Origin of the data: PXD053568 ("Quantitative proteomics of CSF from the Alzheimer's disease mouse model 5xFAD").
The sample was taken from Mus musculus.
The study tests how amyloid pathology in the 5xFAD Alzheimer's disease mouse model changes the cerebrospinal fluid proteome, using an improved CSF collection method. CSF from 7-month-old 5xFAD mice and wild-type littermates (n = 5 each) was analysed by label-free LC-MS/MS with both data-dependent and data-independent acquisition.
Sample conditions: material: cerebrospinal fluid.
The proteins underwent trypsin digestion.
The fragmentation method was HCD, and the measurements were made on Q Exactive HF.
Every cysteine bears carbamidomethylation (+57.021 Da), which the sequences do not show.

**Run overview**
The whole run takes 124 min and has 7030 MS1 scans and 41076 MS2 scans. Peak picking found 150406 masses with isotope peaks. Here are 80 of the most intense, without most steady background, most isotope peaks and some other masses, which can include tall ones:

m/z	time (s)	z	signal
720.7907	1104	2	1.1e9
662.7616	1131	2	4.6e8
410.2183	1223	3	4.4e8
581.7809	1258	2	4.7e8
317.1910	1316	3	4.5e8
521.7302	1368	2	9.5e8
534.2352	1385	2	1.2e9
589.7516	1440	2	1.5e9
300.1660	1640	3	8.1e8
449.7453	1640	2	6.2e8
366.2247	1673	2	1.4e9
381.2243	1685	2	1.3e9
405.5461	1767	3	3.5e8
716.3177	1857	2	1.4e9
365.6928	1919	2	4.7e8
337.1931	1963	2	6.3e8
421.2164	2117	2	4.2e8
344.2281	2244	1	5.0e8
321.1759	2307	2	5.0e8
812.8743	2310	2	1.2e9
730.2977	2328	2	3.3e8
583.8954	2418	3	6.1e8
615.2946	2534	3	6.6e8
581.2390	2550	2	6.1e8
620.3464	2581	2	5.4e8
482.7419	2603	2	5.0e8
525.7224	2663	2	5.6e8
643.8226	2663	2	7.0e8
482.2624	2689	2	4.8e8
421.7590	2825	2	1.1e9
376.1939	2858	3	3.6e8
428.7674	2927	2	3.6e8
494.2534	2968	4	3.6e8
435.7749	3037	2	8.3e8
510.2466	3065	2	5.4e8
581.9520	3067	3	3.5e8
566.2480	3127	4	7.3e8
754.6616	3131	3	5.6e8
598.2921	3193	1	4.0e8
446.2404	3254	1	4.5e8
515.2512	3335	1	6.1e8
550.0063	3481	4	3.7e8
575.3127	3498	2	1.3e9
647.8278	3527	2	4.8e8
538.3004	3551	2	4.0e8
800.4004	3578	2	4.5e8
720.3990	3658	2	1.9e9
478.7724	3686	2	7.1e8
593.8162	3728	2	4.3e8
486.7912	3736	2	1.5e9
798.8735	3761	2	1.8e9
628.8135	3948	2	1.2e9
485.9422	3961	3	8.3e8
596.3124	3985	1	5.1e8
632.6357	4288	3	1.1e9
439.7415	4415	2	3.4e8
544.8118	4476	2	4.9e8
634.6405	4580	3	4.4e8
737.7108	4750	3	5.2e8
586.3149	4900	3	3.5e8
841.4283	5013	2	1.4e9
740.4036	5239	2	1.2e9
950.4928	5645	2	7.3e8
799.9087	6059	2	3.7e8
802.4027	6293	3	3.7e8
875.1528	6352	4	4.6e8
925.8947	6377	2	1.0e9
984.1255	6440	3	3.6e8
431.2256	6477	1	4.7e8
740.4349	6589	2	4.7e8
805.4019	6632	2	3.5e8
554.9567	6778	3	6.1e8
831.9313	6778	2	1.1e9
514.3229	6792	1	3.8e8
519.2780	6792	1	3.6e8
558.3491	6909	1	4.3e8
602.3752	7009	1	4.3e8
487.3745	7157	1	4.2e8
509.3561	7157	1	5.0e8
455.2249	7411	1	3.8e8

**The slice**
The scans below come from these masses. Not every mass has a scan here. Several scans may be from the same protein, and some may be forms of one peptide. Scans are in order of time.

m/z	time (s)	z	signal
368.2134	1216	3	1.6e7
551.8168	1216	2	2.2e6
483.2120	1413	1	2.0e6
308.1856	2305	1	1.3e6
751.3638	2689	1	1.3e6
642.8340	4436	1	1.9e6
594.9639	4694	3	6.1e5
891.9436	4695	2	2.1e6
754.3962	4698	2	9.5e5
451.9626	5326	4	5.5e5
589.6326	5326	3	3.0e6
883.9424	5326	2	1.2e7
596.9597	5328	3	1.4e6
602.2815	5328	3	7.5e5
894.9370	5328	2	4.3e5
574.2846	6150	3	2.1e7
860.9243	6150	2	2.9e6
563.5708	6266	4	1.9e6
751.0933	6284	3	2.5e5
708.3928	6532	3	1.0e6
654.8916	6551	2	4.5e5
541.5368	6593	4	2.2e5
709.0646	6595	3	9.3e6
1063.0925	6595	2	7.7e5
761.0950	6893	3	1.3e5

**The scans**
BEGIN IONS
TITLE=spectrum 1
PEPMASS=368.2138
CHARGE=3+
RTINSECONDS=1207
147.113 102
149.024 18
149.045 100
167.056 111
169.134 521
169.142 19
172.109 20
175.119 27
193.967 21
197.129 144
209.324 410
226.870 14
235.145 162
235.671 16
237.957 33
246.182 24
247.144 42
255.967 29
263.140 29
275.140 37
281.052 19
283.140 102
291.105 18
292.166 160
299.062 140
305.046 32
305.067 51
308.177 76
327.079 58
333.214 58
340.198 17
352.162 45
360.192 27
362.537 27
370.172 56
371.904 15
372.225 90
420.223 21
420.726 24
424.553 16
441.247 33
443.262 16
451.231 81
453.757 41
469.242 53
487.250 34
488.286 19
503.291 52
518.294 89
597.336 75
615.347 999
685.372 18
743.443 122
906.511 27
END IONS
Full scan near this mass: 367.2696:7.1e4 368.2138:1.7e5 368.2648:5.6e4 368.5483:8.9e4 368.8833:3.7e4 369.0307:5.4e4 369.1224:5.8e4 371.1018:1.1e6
What it could be:
- PVYKPGQSVK: 99%
Identified fragments: 147.11 y1+, 246.18 y2+, 333.21 y3+, 518.29 y5+, 615.35 y6+, 308.18 y6++, 743.44 y7+, 372.23 y7++, 906.51 y8+, 453.76 y8++, 503.29 y9++, 197.13 b2+, 360.19 b3+, 488.29 b4+, 443.26 y4-H2O+, 597.34 y6-H2O+, 420.22 b8-H2O++, 169.13 a2+, 362.54 parent-NH3+++, 235.15 internal-VY-CO, 263.14 internal-VY, 283.14 internal-PGQ, 292.17 internal-YK, 370.17 internal-PGQS, 469.24 internal-PGQSV

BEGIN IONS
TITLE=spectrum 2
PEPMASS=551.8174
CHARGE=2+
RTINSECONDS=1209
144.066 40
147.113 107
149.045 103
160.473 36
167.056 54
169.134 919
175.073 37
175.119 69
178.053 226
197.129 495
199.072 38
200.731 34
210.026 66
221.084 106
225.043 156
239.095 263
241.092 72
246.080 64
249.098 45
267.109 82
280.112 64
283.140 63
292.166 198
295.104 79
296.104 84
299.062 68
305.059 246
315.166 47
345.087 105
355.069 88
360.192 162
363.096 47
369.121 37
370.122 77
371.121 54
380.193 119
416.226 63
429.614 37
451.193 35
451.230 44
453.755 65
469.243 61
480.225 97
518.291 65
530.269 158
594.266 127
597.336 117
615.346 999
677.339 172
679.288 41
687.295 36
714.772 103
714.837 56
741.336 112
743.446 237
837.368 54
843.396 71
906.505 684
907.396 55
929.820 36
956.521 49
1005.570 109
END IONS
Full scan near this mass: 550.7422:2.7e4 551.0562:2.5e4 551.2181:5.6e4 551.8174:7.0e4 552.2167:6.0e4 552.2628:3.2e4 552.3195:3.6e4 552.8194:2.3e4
The same neutral mass as scan 1, at another charge and at about the same time. Shared peaks include scan 1's b2+, b3+, y1+, y5+, y6+, y7+, y8+ and y8++.
What it could be:
- PVYKPGQSVK: 99%
Identified fragments: 147.11 y1+, 518.29 y5+, 615.35 y6+, 743.45 y7+, 906.51 y8+, 453.76 y8++, 1005.57 y9+, 197.13 b2+, 360.19 b3+, 956.52 b9+, 597.34 y6-H2O+, 169.13 a2+, 283.14 internal-PGQ, 292.17 internal-YK, 315.17 internal-QSV, 469.24 internal-PGQSV

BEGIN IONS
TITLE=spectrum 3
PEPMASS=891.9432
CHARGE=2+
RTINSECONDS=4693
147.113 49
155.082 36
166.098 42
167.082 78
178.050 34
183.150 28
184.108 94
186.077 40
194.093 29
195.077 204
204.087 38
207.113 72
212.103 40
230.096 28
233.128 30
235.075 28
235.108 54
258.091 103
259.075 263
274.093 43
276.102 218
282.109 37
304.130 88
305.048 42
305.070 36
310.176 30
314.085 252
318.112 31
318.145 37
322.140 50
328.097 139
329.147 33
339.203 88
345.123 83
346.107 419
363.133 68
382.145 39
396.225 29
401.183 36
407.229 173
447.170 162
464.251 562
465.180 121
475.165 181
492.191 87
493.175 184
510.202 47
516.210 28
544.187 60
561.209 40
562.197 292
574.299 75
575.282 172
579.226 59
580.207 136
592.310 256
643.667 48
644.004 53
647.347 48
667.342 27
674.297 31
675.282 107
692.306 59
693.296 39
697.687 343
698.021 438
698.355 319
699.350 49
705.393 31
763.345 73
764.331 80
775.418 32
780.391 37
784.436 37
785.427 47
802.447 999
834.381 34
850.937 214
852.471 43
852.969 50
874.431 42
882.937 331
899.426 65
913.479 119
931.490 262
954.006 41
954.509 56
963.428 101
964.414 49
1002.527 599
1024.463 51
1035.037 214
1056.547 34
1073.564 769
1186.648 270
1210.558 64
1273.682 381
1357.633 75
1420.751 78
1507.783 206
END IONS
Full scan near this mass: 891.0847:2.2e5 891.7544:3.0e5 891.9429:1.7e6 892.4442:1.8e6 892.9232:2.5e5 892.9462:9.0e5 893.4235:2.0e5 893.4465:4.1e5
What it could be:
- QM[Oxidation]SFSLAAEPIQGPYK: 99%
Identified fragments: 147.11 y1+, 310.18 y2+, 407.23 y3+, 464.25 y4+, 592.31 y5+, 705.39 y6+, 802.45 y7+, 931.49 y8+, 1002.53 y9+, 1073.56 y10+, 1186.65 y11+, 1273.68 y12+, 1420.75 y13+, 1507.78 y14+, 276.10 b2+, 363.13 b3+, 510.20 b4+, 575.28 y5-NH3+, 785.43 y7-NH3+, 913.48 y8-H2O+, 1056.55 y10-NH3+, 212.10 b2-CH4SO+, 258.09 b2-H2O+, 259.08 b2-NH3+, 345.12 b3-H2O+, 346.11 b3-NH3+, 492.19 b4-H2O+, 493.18 b4-NH3+, 579.23 b5-H2O+, 580.21 b5-NH3+, 692.31 b6-H2O+, 693.30 b6-NH3+, 763.35 b7-H2O+, 764.33 b7-NH3+, 834.38 b8-H2O+, 963.43 b9-H2O+, 964.41 b9-NH3+, 882.94 parent-H2O++, 155.08 internal-GP, 207.11 internal-SF-CO, 235.08 internal-M[Oxidation]S, 235.11 internal-SF, 304.13 internal-SFS-H2O, 318.15 internal-GPY, 322.14 internal-SFS, 339.20 internal-PIQ, 382.15 internal-M[Oxidation]SF, 396.23 internal-PIQG

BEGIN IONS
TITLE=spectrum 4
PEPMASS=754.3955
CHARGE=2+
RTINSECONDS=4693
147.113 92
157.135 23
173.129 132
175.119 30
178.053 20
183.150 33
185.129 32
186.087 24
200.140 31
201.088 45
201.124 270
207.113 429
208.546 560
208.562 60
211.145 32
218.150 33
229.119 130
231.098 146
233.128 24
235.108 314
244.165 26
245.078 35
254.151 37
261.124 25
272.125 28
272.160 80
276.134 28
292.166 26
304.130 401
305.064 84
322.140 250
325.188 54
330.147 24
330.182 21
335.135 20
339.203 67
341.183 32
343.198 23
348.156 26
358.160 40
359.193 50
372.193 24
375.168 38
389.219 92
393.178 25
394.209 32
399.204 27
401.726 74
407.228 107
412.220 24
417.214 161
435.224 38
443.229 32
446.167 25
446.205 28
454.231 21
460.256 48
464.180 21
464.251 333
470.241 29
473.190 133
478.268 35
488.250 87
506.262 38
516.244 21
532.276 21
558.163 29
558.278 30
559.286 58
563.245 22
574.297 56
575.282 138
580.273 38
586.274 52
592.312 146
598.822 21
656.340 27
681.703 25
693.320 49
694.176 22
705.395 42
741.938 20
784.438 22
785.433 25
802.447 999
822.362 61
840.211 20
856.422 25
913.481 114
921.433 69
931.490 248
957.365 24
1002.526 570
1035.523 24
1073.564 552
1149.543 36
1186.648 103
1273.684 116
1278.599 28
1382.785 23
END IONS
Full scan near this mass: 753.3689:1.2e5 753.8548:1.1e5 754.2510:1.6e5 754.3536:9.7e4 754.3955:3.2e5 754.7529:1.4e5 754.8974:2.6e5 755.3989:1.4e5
Against scan 3, this peptide measures about 275.10 Da lighter. Recurring here: scan 3's y5+, y6+, y7+, y8+, y9+, y10+, y11+ and y12+. Moved by the same mass: that scan's b4+ to 235.11 (b2+ here).
What it could be:
- SFSLAAEPIQGPYK: 99%
Identified fragments: 147.11 y1+, 407.23 y3+, 464.25 y4+, 592.31 y5+, 705.40 y6+, 802.45 y7+, 401.73 y7++, 931.49 y8+, 1002.53 y9+, 1073.56 y10+, 1186.65 y11+, 1273.68 y12+, 235.11 b2+, 322.14 b3+, 435.22 b4+, 506.26 b5+, 292.17 y2-H2O+, 389.22 y3-H2O+, 575.28 y5-NH3+, 913.48 y8-H2O+, 304.13 b3-H2O+, 417.21 b4-H2O+, 488.25 b5-H2O+, 559.29 b6-H2O+, 207.11 a2+, 478.27 a5+, 157.14 internal-LA-CO, 173.13 internal-SL-CO, 183.15 internal-PI-CO, 185.13 internal-LA, 186.09 internal-QG, 201.09 internal-AE, 201.12 internal-SL, 211.15 internal-PI, 233.13 internal-PY-CO, 254.15 internal-SLA-H2O, 261.12 internal-PY, 272.13 internal-AAE, 272.16 internal-SLA, 339.20 internal-PIQ, 343.20 internal-SLAA, 446.21 internal-QGPY, 656.34 internal-PIQGPY

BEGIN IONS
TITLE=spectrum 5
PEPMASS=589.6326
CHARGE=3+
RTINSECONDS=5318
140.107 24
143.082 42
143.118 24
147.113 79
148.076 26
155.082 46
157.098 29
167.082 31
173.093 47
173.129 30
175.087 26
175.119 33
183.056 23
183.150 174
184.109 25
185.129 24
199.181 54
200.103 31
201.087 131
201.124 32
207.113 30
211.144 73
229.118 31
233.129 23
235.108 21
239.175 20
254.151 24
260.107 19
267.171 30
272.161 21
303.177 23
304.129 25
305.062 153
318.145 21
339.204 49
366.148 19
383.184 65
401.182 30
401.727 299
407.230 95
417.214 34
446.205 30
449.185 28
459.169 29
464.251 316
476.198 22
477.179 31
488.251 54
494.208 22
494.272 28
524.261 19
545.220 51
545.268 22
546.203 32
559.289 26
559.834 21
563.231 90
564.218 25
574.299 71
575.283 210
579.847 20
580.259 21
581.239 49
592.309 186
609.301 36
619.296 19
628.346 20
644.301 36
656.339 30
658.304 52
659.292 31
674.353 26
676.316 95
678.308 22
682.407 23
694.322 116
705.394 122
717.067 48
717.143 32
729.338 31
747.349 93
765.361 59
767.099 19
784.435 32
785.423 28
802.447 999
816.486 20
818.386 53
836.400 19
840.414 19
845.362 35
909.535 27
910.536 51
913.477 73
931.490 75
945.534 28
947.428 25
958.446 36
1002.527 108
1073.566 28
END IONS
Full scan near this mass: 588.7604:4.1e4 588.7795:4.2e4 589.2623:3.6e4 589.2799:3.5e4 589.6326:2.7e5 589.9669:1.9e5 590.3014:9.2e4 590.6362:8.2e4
Relative to scan 3, the neutral mass is about 16.00 Da lighter. Recurring here: scan 3's y3+, y4+, y5+, y6+, y7+, y8+, y9+ and y10+. Shifted by that mass: that scan's b2+ to 260.11, b4+ to 494.21.
What it could be:
- QMSFSLAAEPIQGPYK: 99%
Identified fragments: 147.11 y1+, 407.23 y3+, 464.25 y4+, 592.31 y5+, 705.39 y6+, 802.45 y7+, 401.73 y7++, 931.49 y8+, 1002.53 y9+, 1073.57 y10+, 260.11 b2+, 494.21 b4+, 581.24 b5+, 694.32 b6+, 765.36 b7+, 836.40 b8+, 575.28 y5-NH3+, 785.42 y7-NH3+, 913.48 y8-H2O+, 476.20 b4-H2O+, 477.18 b4-NH3+, 563.23 b5-H2O+, 564.22 b5-NH3+, 676.32 b6-H2O+, 747.35 b7-H2O+, 818.39 b8-H2O+, 947.43 b9-H2O+, 143.08 internal-AA, 155.08 internal-GP, 173.09 internal-AE-CO, 173.13 internal-SL-CO, 183.15 internal-PI-CO, 185.13 internal-LA, 201.09 internal-AE, 201.12 internal-SL, 207.11 internal-SF-CO, 211.14 internal-PI, 235.11 internal-SF, 254.15 internal-SLA-H2O, 272.16 internal-SLA, 318.15 internal-GPY, 339.20 internal-PIQ, 366.15 internal-MSF, 446.21 internal-QGPY, 656.34 internal-PIQGPY

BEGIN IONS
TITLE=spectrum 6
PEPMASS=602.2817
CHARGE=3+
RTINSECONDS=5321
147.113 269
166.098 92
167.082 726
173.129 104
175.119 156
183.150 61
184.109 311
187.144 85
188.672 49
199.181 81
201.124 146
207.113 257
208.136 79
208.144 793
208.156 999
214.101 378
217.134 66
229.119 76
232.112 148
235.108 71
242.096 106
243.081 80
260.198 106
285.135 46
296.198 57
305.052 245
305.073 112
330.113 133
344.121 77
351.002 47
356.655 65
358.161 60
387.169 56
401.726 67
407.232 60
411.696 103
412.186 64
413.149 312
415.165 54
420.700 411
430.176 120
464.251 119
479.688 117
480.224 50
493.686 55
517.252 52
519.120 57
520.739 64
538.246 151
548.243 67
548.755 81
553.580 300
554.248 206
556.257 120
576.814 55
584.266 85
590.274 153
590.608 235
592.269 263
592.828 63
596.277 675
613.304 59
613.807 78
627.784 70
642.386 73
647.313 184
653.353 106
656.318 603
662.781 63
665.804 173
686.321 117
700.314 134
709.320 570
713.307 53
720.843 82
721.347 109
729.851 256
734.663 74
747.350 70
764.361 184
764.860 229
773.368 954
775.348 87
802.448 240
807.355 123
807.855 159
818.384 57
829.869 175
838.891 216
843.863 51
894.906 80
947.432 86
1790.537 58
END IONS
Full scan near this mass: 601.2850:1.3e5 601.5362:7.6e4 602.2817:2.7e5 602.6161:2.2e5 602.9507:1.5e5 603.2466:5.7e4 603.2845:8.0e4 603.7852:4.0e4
Compared with scan 5, the neutral mass is about 37.95 Da heavier. Recurring here: that scan's y1+, y3+, y4+, y7+ and y7++.
What it could be:
- QMSFSLAAEPIQGPYK and a calcium ion in place of two protons (+37.947 Da), position not fixed by the fragments: 90%
Identified fragments: 147.11 y1+, 407.23 y3+, 464.25 y4+, 802.45 y7+, 401.73 y7++, 520.74 y9++, 556.26 y10++, 656.32 y12++, 729.85 y13++, 773.37 y14++, 838.89 y15++, 647.31 y12-H2O++, 720.84 y13-H2O++, 764.36 y14-H2O++, 764.86 y14-NH3++, 242.10 b2-H2O+, 243.08 b2-NH3+, 330.11 b3-NH3+, 747.35 b7-H2O+, 818.38 b8-H2O+, 232.11 a2+, 596.28 parent-H2O+++, 721.35 y13-H2O++ iso1

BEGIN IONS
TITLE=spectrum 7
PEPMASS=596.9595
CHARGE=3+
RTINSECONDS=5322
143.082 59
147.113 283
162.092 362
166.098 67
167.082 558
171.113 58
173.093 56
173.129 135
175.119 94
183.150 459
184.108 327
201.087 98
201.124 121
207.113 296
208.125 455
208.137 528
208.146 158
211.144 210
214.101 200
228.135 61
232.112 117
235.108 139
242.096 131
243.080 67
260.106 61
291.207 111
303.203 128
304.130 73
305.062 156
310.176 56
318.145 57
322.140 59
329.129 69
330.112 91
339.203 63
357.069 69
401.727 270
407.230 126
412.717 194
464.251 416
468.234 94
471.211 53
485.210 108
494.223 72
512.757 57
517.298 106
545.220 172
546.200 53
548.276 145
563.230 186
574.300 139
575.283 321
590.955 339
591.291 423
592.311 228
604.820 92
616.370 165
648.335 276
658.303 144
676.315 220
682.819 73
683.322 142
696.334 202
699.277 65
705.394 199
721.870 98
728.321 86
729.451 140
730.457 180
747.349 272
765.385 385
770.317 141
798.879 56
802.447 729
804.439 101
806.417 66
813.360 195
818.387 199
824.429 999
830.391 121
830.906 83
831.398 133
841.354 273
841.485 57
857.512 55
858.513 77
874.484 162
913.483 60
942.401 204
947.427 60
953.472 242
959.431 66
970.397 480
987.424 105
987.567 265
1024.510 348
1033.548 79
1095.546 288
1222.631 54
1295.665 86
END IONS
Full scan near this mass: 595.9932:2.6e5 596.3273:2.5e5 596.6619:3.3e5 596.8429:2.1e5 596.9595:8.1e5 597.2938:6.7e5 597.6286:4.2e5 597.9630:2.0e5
Compared with scan 5, the neutral mass is about 21.98 Da heavier. Recurring here: that scan's b2+, y1+, y3+, y4+, y5+, y6+, y7+ and y7++. Moved by the same mass: scan 5's y8+ to 953.47, y9+ to 1024.51, y10+ to 1095.55.
What it could be:
- QMSFSLAAEPIQGPYK with a sodium ion in place of a proton (+21.982 Da) (unlocalised): 90%
Identified fragments: 147.11 y1+, 310.18 y2+, 407.23 y3+, 464.25 y4+, 592.31 y5+, 705.39 y6+, 802.45 y7+, 401.73 y7++, 953.47 y8+, 1024.51 y9+, 512.76 y9++, 1095.55 y10+, 548.28 y10++, 604.82 y11++, 1295.67 y12+, 648.34 y12++, 721.87 y13++, 765.39 y14++, 830.91 y15++, 260.11 b2+, 987.42 b9+, 575.28 y5-NH3+, 468.23 y8-H2O++, 242.10 b2-H2O+, 243.08 b2-NH3+, 329.13 b3-H2O+, 330.11 b3-NH3+, 563.23 b5-H2O+, 676.32 b6-H2O+, 747.35 b7-H2O+, 818.39 b8-H2O+, 970.40 b9-NH3+, 232.11 a2+, 959.43 a9+, 590.96 parent-H2O+++, 143.08 internal-AA, 173.13 internal-SL-CO, 183.15 internal-PI-CO, 201.12 internal-SL, 207.11 internal-SF-CO, 211.14 internal-PI, 235.11 internal-SF, 304.13 internal-SFS-H2O, 318.15 internal-GPY, 322.14 internal-SFS, 339.20 internal-PIQ, 591.29 parent-H2O+++ iso1

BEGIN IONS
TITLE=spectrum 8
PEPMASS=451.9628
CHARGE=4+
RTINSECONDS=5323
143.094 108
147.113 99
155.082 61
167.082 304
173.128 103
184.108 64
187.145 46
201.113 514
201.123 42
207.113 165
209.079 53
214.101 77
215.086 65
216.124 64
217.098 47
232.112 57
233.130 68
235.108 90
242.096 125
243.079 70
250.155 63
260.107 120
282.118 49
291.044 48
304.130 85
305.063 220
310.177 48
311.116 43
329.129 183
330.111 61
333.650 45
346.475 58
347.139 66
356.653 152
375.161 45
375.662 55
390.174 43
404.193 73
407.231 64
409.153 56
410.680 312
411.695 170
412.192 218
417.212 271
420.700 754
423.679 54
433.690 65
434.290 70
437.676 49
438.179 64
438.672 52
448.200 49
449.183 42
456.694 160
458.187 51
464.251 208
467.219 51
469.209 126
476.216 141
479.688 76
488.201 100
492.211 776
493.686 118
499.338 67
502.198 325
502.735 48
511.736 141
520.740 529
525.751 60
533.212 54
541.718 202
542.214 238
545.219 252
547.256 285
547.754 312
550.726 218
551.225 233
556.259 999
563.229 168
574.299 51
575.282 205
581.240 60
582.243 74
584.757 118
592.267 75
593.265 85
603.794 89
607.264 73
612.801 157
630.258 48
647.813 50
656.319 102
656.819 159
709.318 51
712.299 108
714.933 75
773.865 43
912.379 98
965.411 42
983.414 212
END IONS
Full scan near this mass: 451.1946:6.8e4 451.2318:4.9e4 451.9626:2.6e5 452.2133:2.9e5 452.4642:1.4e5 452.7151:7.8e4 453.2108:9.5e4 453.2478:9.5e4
Same neutral mass and time as scan 6, whose y3+, y4+, y9++, y10++ and y12++ are here too. So this is probably the same peptide, although on its own this scan gives no match.
What it could be: unidentified

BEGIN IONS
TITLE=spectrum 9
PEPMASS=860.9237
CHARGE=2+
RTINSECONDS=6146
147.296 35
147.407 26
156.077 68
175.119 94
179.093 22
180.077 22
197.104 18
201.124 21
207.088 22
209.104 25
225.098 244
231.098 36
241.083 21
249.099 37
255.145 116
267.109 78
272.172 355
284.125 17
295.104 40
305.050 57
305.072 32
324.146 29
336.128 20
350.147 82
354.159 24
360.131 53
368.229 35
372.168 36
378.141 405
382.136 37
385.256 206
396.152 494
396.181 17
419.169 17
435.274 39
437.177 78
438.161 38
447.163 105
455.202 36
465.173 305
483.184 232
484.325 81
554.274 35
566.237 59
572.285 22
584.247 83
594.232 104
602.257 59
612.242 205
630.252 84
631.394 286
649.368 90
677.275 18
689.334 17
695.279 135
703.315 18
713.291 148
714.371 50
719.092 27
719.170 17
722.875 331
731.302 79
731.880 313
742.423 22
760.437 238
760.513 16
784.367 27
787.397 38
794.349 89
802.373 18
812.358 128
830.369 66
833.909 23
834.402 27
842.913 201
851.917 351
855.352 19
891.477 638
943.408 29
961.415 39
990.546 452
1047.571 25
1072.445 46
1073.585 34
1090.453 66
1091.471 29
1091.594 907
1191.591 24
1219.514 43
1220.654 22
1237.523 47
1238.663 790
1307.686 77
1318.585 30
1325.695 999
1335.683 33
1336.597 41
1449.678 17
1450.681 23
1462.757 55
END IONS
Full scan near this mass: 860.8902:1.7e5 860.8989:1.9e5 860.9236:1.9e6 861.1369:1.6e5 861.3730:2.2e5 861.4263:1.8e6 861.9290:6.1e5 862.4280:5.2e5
What it could be:
- EEHSFTVMEFVLPR: 99%
Identified fragments: 175.12 y1+, 272.17 y2+, 385.26 y3+, 484.33 y4+, 631.39 y5+, 760.44 y6+, 891.48 y7+, 990.55 y8+, 1091.59 y9+, 1238.66 y10+, 1325.70 y11+, 1462.76 y12+, 731.88 y12++, 396.15 b3+, 483.18 b4+, 630.25 b5+, 731.30 b6+, 830.37 b7+, 961.42 b8+, 1090.45 b9+, 1237.52 b10+, 1336.60 b11+, 1449.68 b12+, 255.15 y2-NH3+, 368.23 y3-NH3+, 742.42 y6-H2O+, 1073.59 y9-H2O+, 1220.65 y10-H2O+, 1307.69 y11-H2O+, 722.88 y12-H2O++, 787.40 y13-H2O++, 241.08 b2-H2O+, 378.14 b3-H2O+, 465.17 b4-H2O+, 612.24 b5-H2O+, 713.29 b6-H2O+, 812.36 b7-H2O+, 943.41 b8-H2O+, 1072.45 b9-H2O+, 1219.51 b10-H2O+, 1318.59 b11-H2O+, 231.10 a2+, 602.26 a5+, 802.37 a7+, 851.92 parent-H2O++, 197.10 internal-HS-CO, 201.12 internal-TV, 207.09 internal-HS-H2O, 225.10 internal-HS, 249.10 internal-EH-H2O, 267.11 internal-EH, 354.16 internal-HSF-H2O, 372.17 internal-HSF, 1450.68 b12+ iso1

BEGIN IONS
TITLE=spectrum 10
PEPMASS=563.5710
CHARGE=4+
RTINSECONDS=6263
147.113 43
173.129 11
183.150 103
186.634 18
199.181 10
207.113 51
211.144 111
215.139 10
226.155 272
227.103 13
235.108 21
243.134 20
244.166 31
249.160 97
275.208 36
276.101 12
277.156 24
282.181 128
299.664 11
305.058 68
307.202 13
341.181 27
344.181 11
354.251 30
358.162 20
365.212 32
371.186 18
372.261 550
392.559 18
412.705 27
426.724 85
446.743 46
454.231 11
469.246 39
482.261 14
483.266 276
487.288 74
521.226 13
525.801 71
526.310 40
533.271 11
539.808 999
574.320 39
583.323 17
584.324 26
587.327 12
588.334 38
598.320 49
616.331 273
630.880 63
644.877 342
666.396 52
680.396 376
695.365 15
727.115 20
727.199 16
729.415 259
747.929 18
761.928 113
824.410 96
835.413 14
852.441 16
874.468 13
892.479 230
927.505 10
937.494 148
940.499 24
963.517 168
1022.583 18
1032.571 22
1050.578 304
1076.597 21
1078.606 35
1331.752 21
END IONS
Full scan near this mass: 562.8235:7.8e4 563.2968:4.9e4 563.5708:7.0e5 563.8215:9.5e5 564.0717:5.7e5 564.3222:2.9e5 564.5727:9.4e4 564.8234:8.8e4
What it could be:
- M[Oxidation]LRPLNE[Dehydrated]LLPLAYIEDPKK: 75%
- anything else: 25%
Identified fragments: 147.11 y1+, 275.21 y2+, 372.26 y3+, 186.63 y3++, 487.29 y4+, 616.33 y5+, 729.42 y6+, 365.21 y6++, 892.48 y7+, 446.74 y7++, 963.52 y8+, 482.26 y8++, 1076.60 y9+, 587.33 y10++, 852.44 b7+, 426.72 b7++, 483.27 b8++, 1078.61 b9+, 539.81 b9++, 588.33 b10++, 644.88 b11++, 680.40 b12++, 761.93 b13++, 940.50 b16++, 354.25 y3-H2O+, 598.32 y5-H2O+, 299.66 y5-H2O++, 874.47 y7-H2O+, 835.41 b7-NH3+, 183.15 internal-PL-CO, 207.11 internal-AY-CO, 211.14 internal-PL, 215.14 internal-IE-CO, 226.16 internal-PK, 235.11 internal-AY, 243.13 internal-IE, 249.16 internal-YI-CO, 277.16 internal-YI, 282.18 internal-PLA, 341.18 internal-DPK, 358.16 internal-IED, 521.23 internal-YIED

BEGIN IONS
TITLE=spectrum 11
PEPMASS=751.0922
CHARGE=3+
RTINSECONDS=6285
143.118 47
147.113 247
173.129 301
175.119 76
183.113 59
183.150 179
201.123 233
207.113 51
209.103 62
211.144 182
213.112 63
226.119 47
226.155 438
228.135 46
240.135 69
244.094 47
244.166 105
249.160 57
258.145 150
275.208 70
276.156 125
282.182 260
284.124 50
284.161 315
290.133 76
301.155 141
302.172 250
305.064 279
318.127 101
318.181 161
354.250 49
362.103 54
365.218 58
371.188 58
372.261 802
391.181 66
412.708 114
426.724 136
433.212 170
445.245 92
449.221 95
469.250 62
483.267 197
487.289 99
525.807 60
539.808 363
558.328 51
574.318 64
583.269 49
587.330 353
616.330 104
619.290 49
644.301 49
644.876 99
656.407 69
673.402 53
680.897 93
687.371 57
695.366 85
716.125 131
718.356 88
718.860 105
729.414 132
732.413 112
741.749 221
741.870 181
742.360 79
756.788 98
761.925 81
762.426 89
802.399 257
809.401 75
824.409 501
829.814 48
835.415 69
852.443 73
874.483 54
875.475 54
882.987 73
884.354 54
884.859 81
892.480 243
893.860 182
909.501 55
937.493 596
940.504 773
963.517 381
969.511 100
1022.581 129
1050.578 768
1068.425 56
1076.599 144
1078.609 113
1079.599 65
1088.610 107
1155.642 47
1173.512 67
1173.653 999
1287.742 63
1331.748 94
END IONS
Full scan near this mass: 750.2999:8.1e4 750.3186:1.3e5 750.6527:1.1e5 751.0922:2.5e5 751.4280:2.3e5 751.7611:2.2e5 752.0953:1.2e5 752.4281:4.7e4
What it could be:
- M[Oxidation]LRPLNE[Dehydrated]LLPLAYIEDPKK: 80%
- anything else: 20%
Identified fragments: 147.11 y1+, 275.21 y2+, 372.26 y3+, 487.29 y4+, 616.33 y5+, 729.41 y6+, 892.48 y7+, 963.52 y8+, 1076.60 y9+, 1173.65 y10+, 587.33 y10++, 852.44 b7+, 426.72 b7++, 483.27 b8++, 1078.61 b9+, 539.81 b9++, 644.88 b11++, 761.93 b13++, 882.99 b15++, 940.50 b16++, 354.25 y3-H2O+, 1155.64 y10-H2O+, 909.50 y16-NH3++, 835.42 b7-NH3+, 282.18 internal-PLA, 445.25 internal-PLAY, 558.33 internal-PLAYI, 687.37 internal-PLAYIE, 762.43 b13++ iso1

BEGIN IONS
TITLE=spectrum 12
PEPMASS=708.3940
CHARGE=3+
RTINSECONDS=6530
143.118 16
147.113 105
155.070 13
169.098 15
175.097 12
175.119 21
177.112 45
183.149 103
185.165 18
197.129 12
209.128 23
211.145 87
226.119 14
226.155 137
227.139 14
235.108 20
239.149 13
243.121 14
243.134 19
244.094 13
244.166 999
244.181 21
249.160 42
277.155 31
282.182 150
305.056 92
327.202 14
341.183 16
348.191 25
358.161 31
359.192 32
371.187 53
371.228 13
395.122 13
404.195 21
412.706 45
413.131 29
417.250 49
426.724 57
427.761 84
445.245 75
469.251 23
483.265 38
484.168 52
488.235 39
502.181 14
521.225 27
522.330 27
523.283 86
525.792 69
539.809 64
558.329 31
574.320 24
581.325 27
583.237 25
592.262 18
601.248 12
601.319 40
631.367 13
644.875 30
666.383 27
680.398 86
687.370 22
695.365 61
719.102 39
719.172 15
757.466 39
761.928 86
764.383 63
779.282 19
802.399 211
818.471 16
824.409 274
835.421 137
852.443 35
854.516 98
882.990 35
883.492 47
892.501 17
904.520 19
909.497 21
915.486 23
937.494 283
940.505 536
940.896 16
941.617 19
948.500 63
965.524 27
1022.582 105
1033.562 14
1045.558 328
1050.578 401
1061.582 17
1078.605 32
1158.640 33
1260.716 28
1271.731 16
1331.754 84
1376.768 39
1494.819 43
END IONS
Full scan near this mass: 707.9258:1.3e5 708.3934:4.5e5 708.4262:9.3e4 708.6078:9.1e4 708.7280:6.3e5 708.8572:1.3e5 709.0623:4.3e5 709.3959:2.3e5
What it could be:
- M[Oxidation]LRPLNE[Dehydrated]LLPLAYIEDPK: 80%
- anything else: 20%
Identified fragments: 147.11 y1+, 244.17 y2+, 359.19 y3+, 488.24 y4+, 601.32 y5+, 764.38 y6+, 835.42 y7+, 948.50 y8+, 1045.56 y9+, 523.28 y9++, 1158.64 y10+, 1271.73 y11+, 852.44 b7+, 426.72 b7++, 965.52 b8+, 483.27 b8++, 1078.61 b9+, 539.81 b9++, 644.88 b11++, 680.40 b12++, 761.93 b13++, 818.47 b14++, 882.99 b15++, 940.51 b16++, 226.16 y2-H2O+, 227.14 y2-NH3+, 341.18 y3-H2O+, 197.13 b2-CH4SO+, 1061.58 b9-NH3+, 183.15 internal-PL-CO, 211.15 internal-PL, 235.11 internal-AY, 243.13 internal-IE, 249.16 internal-YI-CO, 277.16 internal-YI, 282.18 internal-PLA, 348.19 internal-LAY, 358.16 internal-IED, 445.25 internal-PLAY, 521.23 internal-YIED, 558.33 internal-PLAYI, 687.37 internal-PLAYIE, 883.49 b15++ iso1

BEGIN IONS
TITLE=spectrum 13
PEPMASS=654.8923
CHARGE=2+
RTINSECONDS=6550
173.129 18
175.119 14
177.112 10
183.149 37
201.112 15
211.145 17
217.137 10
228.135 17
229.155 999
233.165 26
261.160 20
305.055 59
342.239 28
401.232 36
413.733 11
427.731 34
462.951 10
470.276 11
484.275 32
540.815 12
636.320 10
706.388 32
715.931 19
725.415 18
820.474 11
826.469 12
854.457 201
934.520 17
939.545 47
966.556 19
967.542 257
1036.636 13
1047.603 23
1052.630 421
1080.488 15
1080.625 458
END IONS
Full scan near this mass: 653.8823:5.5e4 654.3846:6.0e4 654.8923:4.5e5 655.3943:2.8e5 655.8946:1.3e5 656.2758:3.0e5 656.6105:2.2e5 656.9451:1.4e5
What it could be:
- MLRPLNELLPL: 99%
Identified fragments: 229.16 y2+, 342.24 y3+, 401.23 b3+, 725.42 b6+, 854.46 b7+, 427.73 b7++, 967.54 b8+, 484.28 b8++, 1080.63 b9+, 540.82 b9++, 211.15 y2-H2O+, 217.14 a2+, 939.55 a8+, 1052.63 a9+, 228.14 internal-LN

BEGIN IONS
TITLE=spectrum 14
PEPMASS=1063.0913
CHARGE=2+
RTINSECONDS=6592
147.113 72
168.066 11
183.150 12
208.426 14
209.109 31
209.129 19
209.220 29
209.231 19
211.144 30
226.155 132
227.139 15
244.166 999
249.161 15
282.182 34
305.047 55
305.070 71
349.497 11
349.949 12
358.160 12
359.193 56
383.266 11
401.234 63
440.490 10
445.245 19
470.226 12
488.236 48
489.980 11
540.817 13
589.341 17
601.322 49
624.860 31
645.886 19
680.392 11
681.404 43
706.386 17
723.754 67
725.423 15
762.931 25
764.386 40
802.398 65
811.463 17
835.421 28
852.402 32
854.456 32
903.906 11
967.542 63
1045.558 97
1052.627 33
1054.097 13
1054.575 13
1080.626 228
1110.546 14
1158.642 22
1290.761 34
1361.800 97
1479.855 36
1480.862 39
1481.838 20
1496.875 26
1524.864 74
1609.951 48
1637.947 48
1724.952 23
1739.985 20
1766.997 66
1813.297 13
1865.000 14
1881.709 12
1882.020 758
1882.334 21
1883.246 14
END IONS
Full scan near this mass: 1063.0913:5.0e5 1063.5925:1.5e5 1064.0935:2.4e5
Relative to scan 13, the neutral mass is about 816.40 Da heavier. Recurring here: scan 13's b3+, b7+, b8+, b9+ and b9++. Moved by the same mass: scan 13's y2+ to 1045.56 (y9+ here), y3+ to 1158.64 (y10+ here).
What it could be:
- MLRPLNELLPLAYIEDPK: 99%
Identified fragments: 147.11 y1+, 244.17 y2+, 359.19 y3+, 488.24 y4+, 601.32 y5+, 764.39 y6+, 835.42 y7+, 1045.56 y9+, 1158.64 y10+, 1724.95 y15+, 401.23 b3+, 854.46 b7+, 967.54 b8+, 1080.63 b9+, 540.82 b9++, 589.34 b10++, 1290.76 b11+, 645.89 b11++, 1361.80 b12+, 681.40 b12++, 1524.86 b13+, 762.93 b13++, 1637.95 b14+, 1767.00 b15+, 1882.02 b16+, 226.16 y2-H2O+, 227.14 y2-NH3+, 470.23 y4-H2O+, 1865.00 b16-NH3+, 1052.63 a9+, 1496.88 a13+, 1609.95 a14+, 1054.58 parent-NH3++, 183.15 internal-PL-CO, 211.14 internal-PL, 282.18 internal-PLA, 358.16 internal-IED, 445.25 internal-PLAY

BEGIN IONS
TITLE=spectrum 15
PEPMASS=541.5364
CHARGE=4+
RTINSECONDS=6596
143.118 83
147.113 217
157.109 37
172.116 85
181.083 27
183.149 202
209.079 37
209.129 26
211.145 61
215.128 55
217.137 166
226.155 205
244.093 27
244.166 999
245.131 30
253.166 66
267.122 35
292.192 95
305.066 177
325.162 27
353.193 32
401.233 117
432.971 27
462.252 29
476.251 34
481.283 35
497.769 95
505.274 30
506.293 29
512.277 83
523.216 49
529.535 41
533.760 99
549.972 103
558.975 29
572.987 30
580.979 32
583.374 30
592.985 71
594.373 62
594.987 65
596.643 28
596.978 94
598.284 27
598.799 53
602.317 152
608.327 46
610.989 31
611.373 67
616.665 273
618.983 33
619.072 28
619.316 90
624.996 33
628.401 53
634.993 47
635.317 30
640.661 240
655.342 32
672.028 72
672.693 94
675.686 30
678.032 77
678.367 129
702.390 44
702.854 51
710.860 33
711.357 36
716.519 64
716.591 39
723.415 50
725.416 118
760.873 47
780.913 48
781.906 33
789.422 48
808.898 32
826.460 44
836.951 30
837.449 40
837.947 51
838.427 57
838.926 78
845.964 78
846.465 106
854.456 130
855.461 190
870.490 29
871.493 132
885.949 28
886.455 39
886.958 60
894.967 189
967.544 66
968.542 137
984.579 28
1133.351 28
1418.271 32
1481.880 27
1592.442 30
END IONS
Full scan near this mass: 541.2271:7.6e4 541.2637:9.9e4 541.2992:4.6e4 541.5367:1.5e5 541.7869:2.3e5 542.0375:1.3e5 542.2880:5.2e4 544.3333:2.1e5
Against scan 14, the neutral mass is about 37.95 Da heavier. The peaks in common include that scan's b3+, b7+, b8+, y1+ and y2+.
What it could be:
- MLRPLNELLPLAYIEDPK with a calcium ion in place of two protons (+37.947 Da); the site is not settled: 90%
Identified fragments: 147.11 y1+, 244.17 y2+, 598.80 y10++, 655.34 y11++, 678.03 y17+++, 245.13 b2+, 401.23 b3+, 611.37 b5+, 725.42 b6+, 854.46 b7+, 967.54 b8+, 226.16 y2-H2O+, 710.86 y12-H2O++, 711.36 y12-NH3++, 217.14 a2+, 583.37 a5+, 826.46 a7+, 678.37 y17+++ iso1

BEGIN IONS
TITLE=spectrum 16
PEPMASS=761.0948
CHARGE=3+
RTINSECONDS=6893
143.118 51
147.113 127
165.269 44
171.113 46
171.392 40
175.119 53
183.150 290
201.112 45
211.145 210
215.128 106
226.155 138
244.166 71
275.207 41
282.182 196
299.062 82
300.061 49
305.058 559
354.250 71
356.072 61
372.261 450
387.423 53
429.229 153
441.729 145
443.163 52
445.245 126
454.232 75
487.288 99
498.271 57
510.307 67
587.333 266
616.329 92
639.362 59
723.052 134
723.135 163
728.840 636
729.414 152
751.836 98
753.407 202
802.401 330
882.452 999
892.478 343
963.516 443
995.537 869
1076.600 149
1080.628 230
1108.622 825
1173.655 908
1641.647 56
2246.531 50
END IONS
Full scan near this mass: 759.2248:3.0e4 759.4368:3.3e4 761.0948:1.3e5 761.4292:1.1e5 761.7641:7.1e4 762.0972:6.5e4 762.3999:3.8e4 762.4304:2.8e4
What it could be:
- [Formyl]-MLRPLNELLPLAYIEDPKK: 85%
- anything else: 15%
Identified fragments: 147.11 y1+, 275.21 y2+, 372.26 y3+, 487.29 y4+, 616.33 y5+, 729.41 y6+, 892.48 y7+, 963.52 y8+, 1076.60 y9+, 1173.66 y10+, 587.33 y10++, 429.23 b3+, 639.36 b5+, 753.41 b6+, 882.45 b7+, 441.73 b7++, 995.54 b8+, 498.27 b8++, 1108.62 b9+, 354.25 y3-H2O+, 1080.63 a9+, 183.15 internal-PL-CO, 211.15 internal-PL, 226.16 internal-PK, 282.18 internal-PLA, 445.25 internal-PLAY, 454.23 internal-PLNE

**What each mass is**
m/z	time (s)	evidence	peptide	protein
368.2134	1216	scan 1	PVYKPGQSVK	Mug1 (or a close relative)
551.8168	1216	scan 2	PVYKPGQSVK	Mug1 (or a close relative)
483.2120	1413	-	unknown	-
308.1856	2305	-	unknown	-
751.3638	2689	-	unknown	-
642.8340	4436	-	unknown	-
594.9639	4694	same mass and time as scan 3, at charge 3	QM[Oxidation]SFSLAAEPIQGPYK	Mug1 (or a close relative)
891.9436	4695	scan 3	QM[Oxidation]SFSLAAEPIQGPYK	Mug1 (or a close relative)
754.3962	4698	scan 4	SFSLAAEPIQGPYK	Mug1 (or a close relative)
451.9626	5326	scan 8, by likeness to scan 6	QMSFSLAAEPIQGPYK + a calcium ion in place of two protons (+37.947 Da) (site open)	Mug1 (or a close relative)
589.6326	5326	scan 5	QMSFSLAAEPIQGPYK	Mug1 (or a close relative)
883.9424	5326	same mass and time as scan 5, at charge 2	QMSFSLAAEPIQGPYK	Mug1 (or a close relative)
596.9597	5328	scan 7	QMSFSLAAEPIQGPYK, carrying a sodium ion in place of a proton (+21.982 Da) at an undetermined site	Mug1 (or a close relative)
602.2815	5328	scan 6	QMSFSLAAEPIQGPYK + a calcium ion in place of two protons (+37.947 Da) (site open)	Mug1 (or a close relative)
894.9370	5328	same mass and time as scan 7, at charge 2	QMSFSLAAEPIQGPYK plus a sodium ion in place of a proton (+21.982 Da), site not determined	Mug1 (or a close relative)
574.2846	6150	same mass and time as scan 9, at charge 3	EEHSFTVMEFVLPR	Mug1 (or a close relative)
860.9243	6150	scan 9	EEHSFTVMEFVLPR	Mug1 (or a close relative)
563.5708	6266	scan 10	M[Oxidation]LRPLNE[Dehydrated]LLPLAYIEDPKK (uncertain)	Mug1, if the peptide is right
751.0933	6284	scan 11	M[Oxidation]LRPLNE[Dehydrated]LLPLAYIEDPKK (uncertain)	Mug1, if the peptide is right
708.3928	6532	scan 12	M[Oxidation]LRPLNE[Dehydrated]LLPLAYIEDPK (uncertain)	Mug1, if the peptide is right
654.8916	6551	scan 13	MLRPLNELLPL	Mug1
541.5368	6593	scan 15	MLRPLNELLPLAYIEDPK with a calcium ion in place of two protons (+37.947 Da) (unlocalised)	Mug1
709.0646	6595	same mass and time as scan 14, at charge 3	MLRPLNELLPLAYIEDPK	Mug1
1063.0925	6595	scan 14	MLRPLNELLPLAYIEDPK	Mug1
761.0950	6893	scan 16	[Formyl]-MLRPLNELLPLAYIEDPKK	Mug1

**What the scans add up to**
- Scans 1, 2, 3, 4, 5, 6, 7, 9, 13, 14, 15 and 16: 7 peptides of Murinoglobulin-1 (Mug1, P28665). These scans cover residues 136-145, 154-172, 189-204 and 215-228 of its 1476 residues. 4 of the peptides could also come from a close relative. Scans 10, 11 and 12 may belong here too.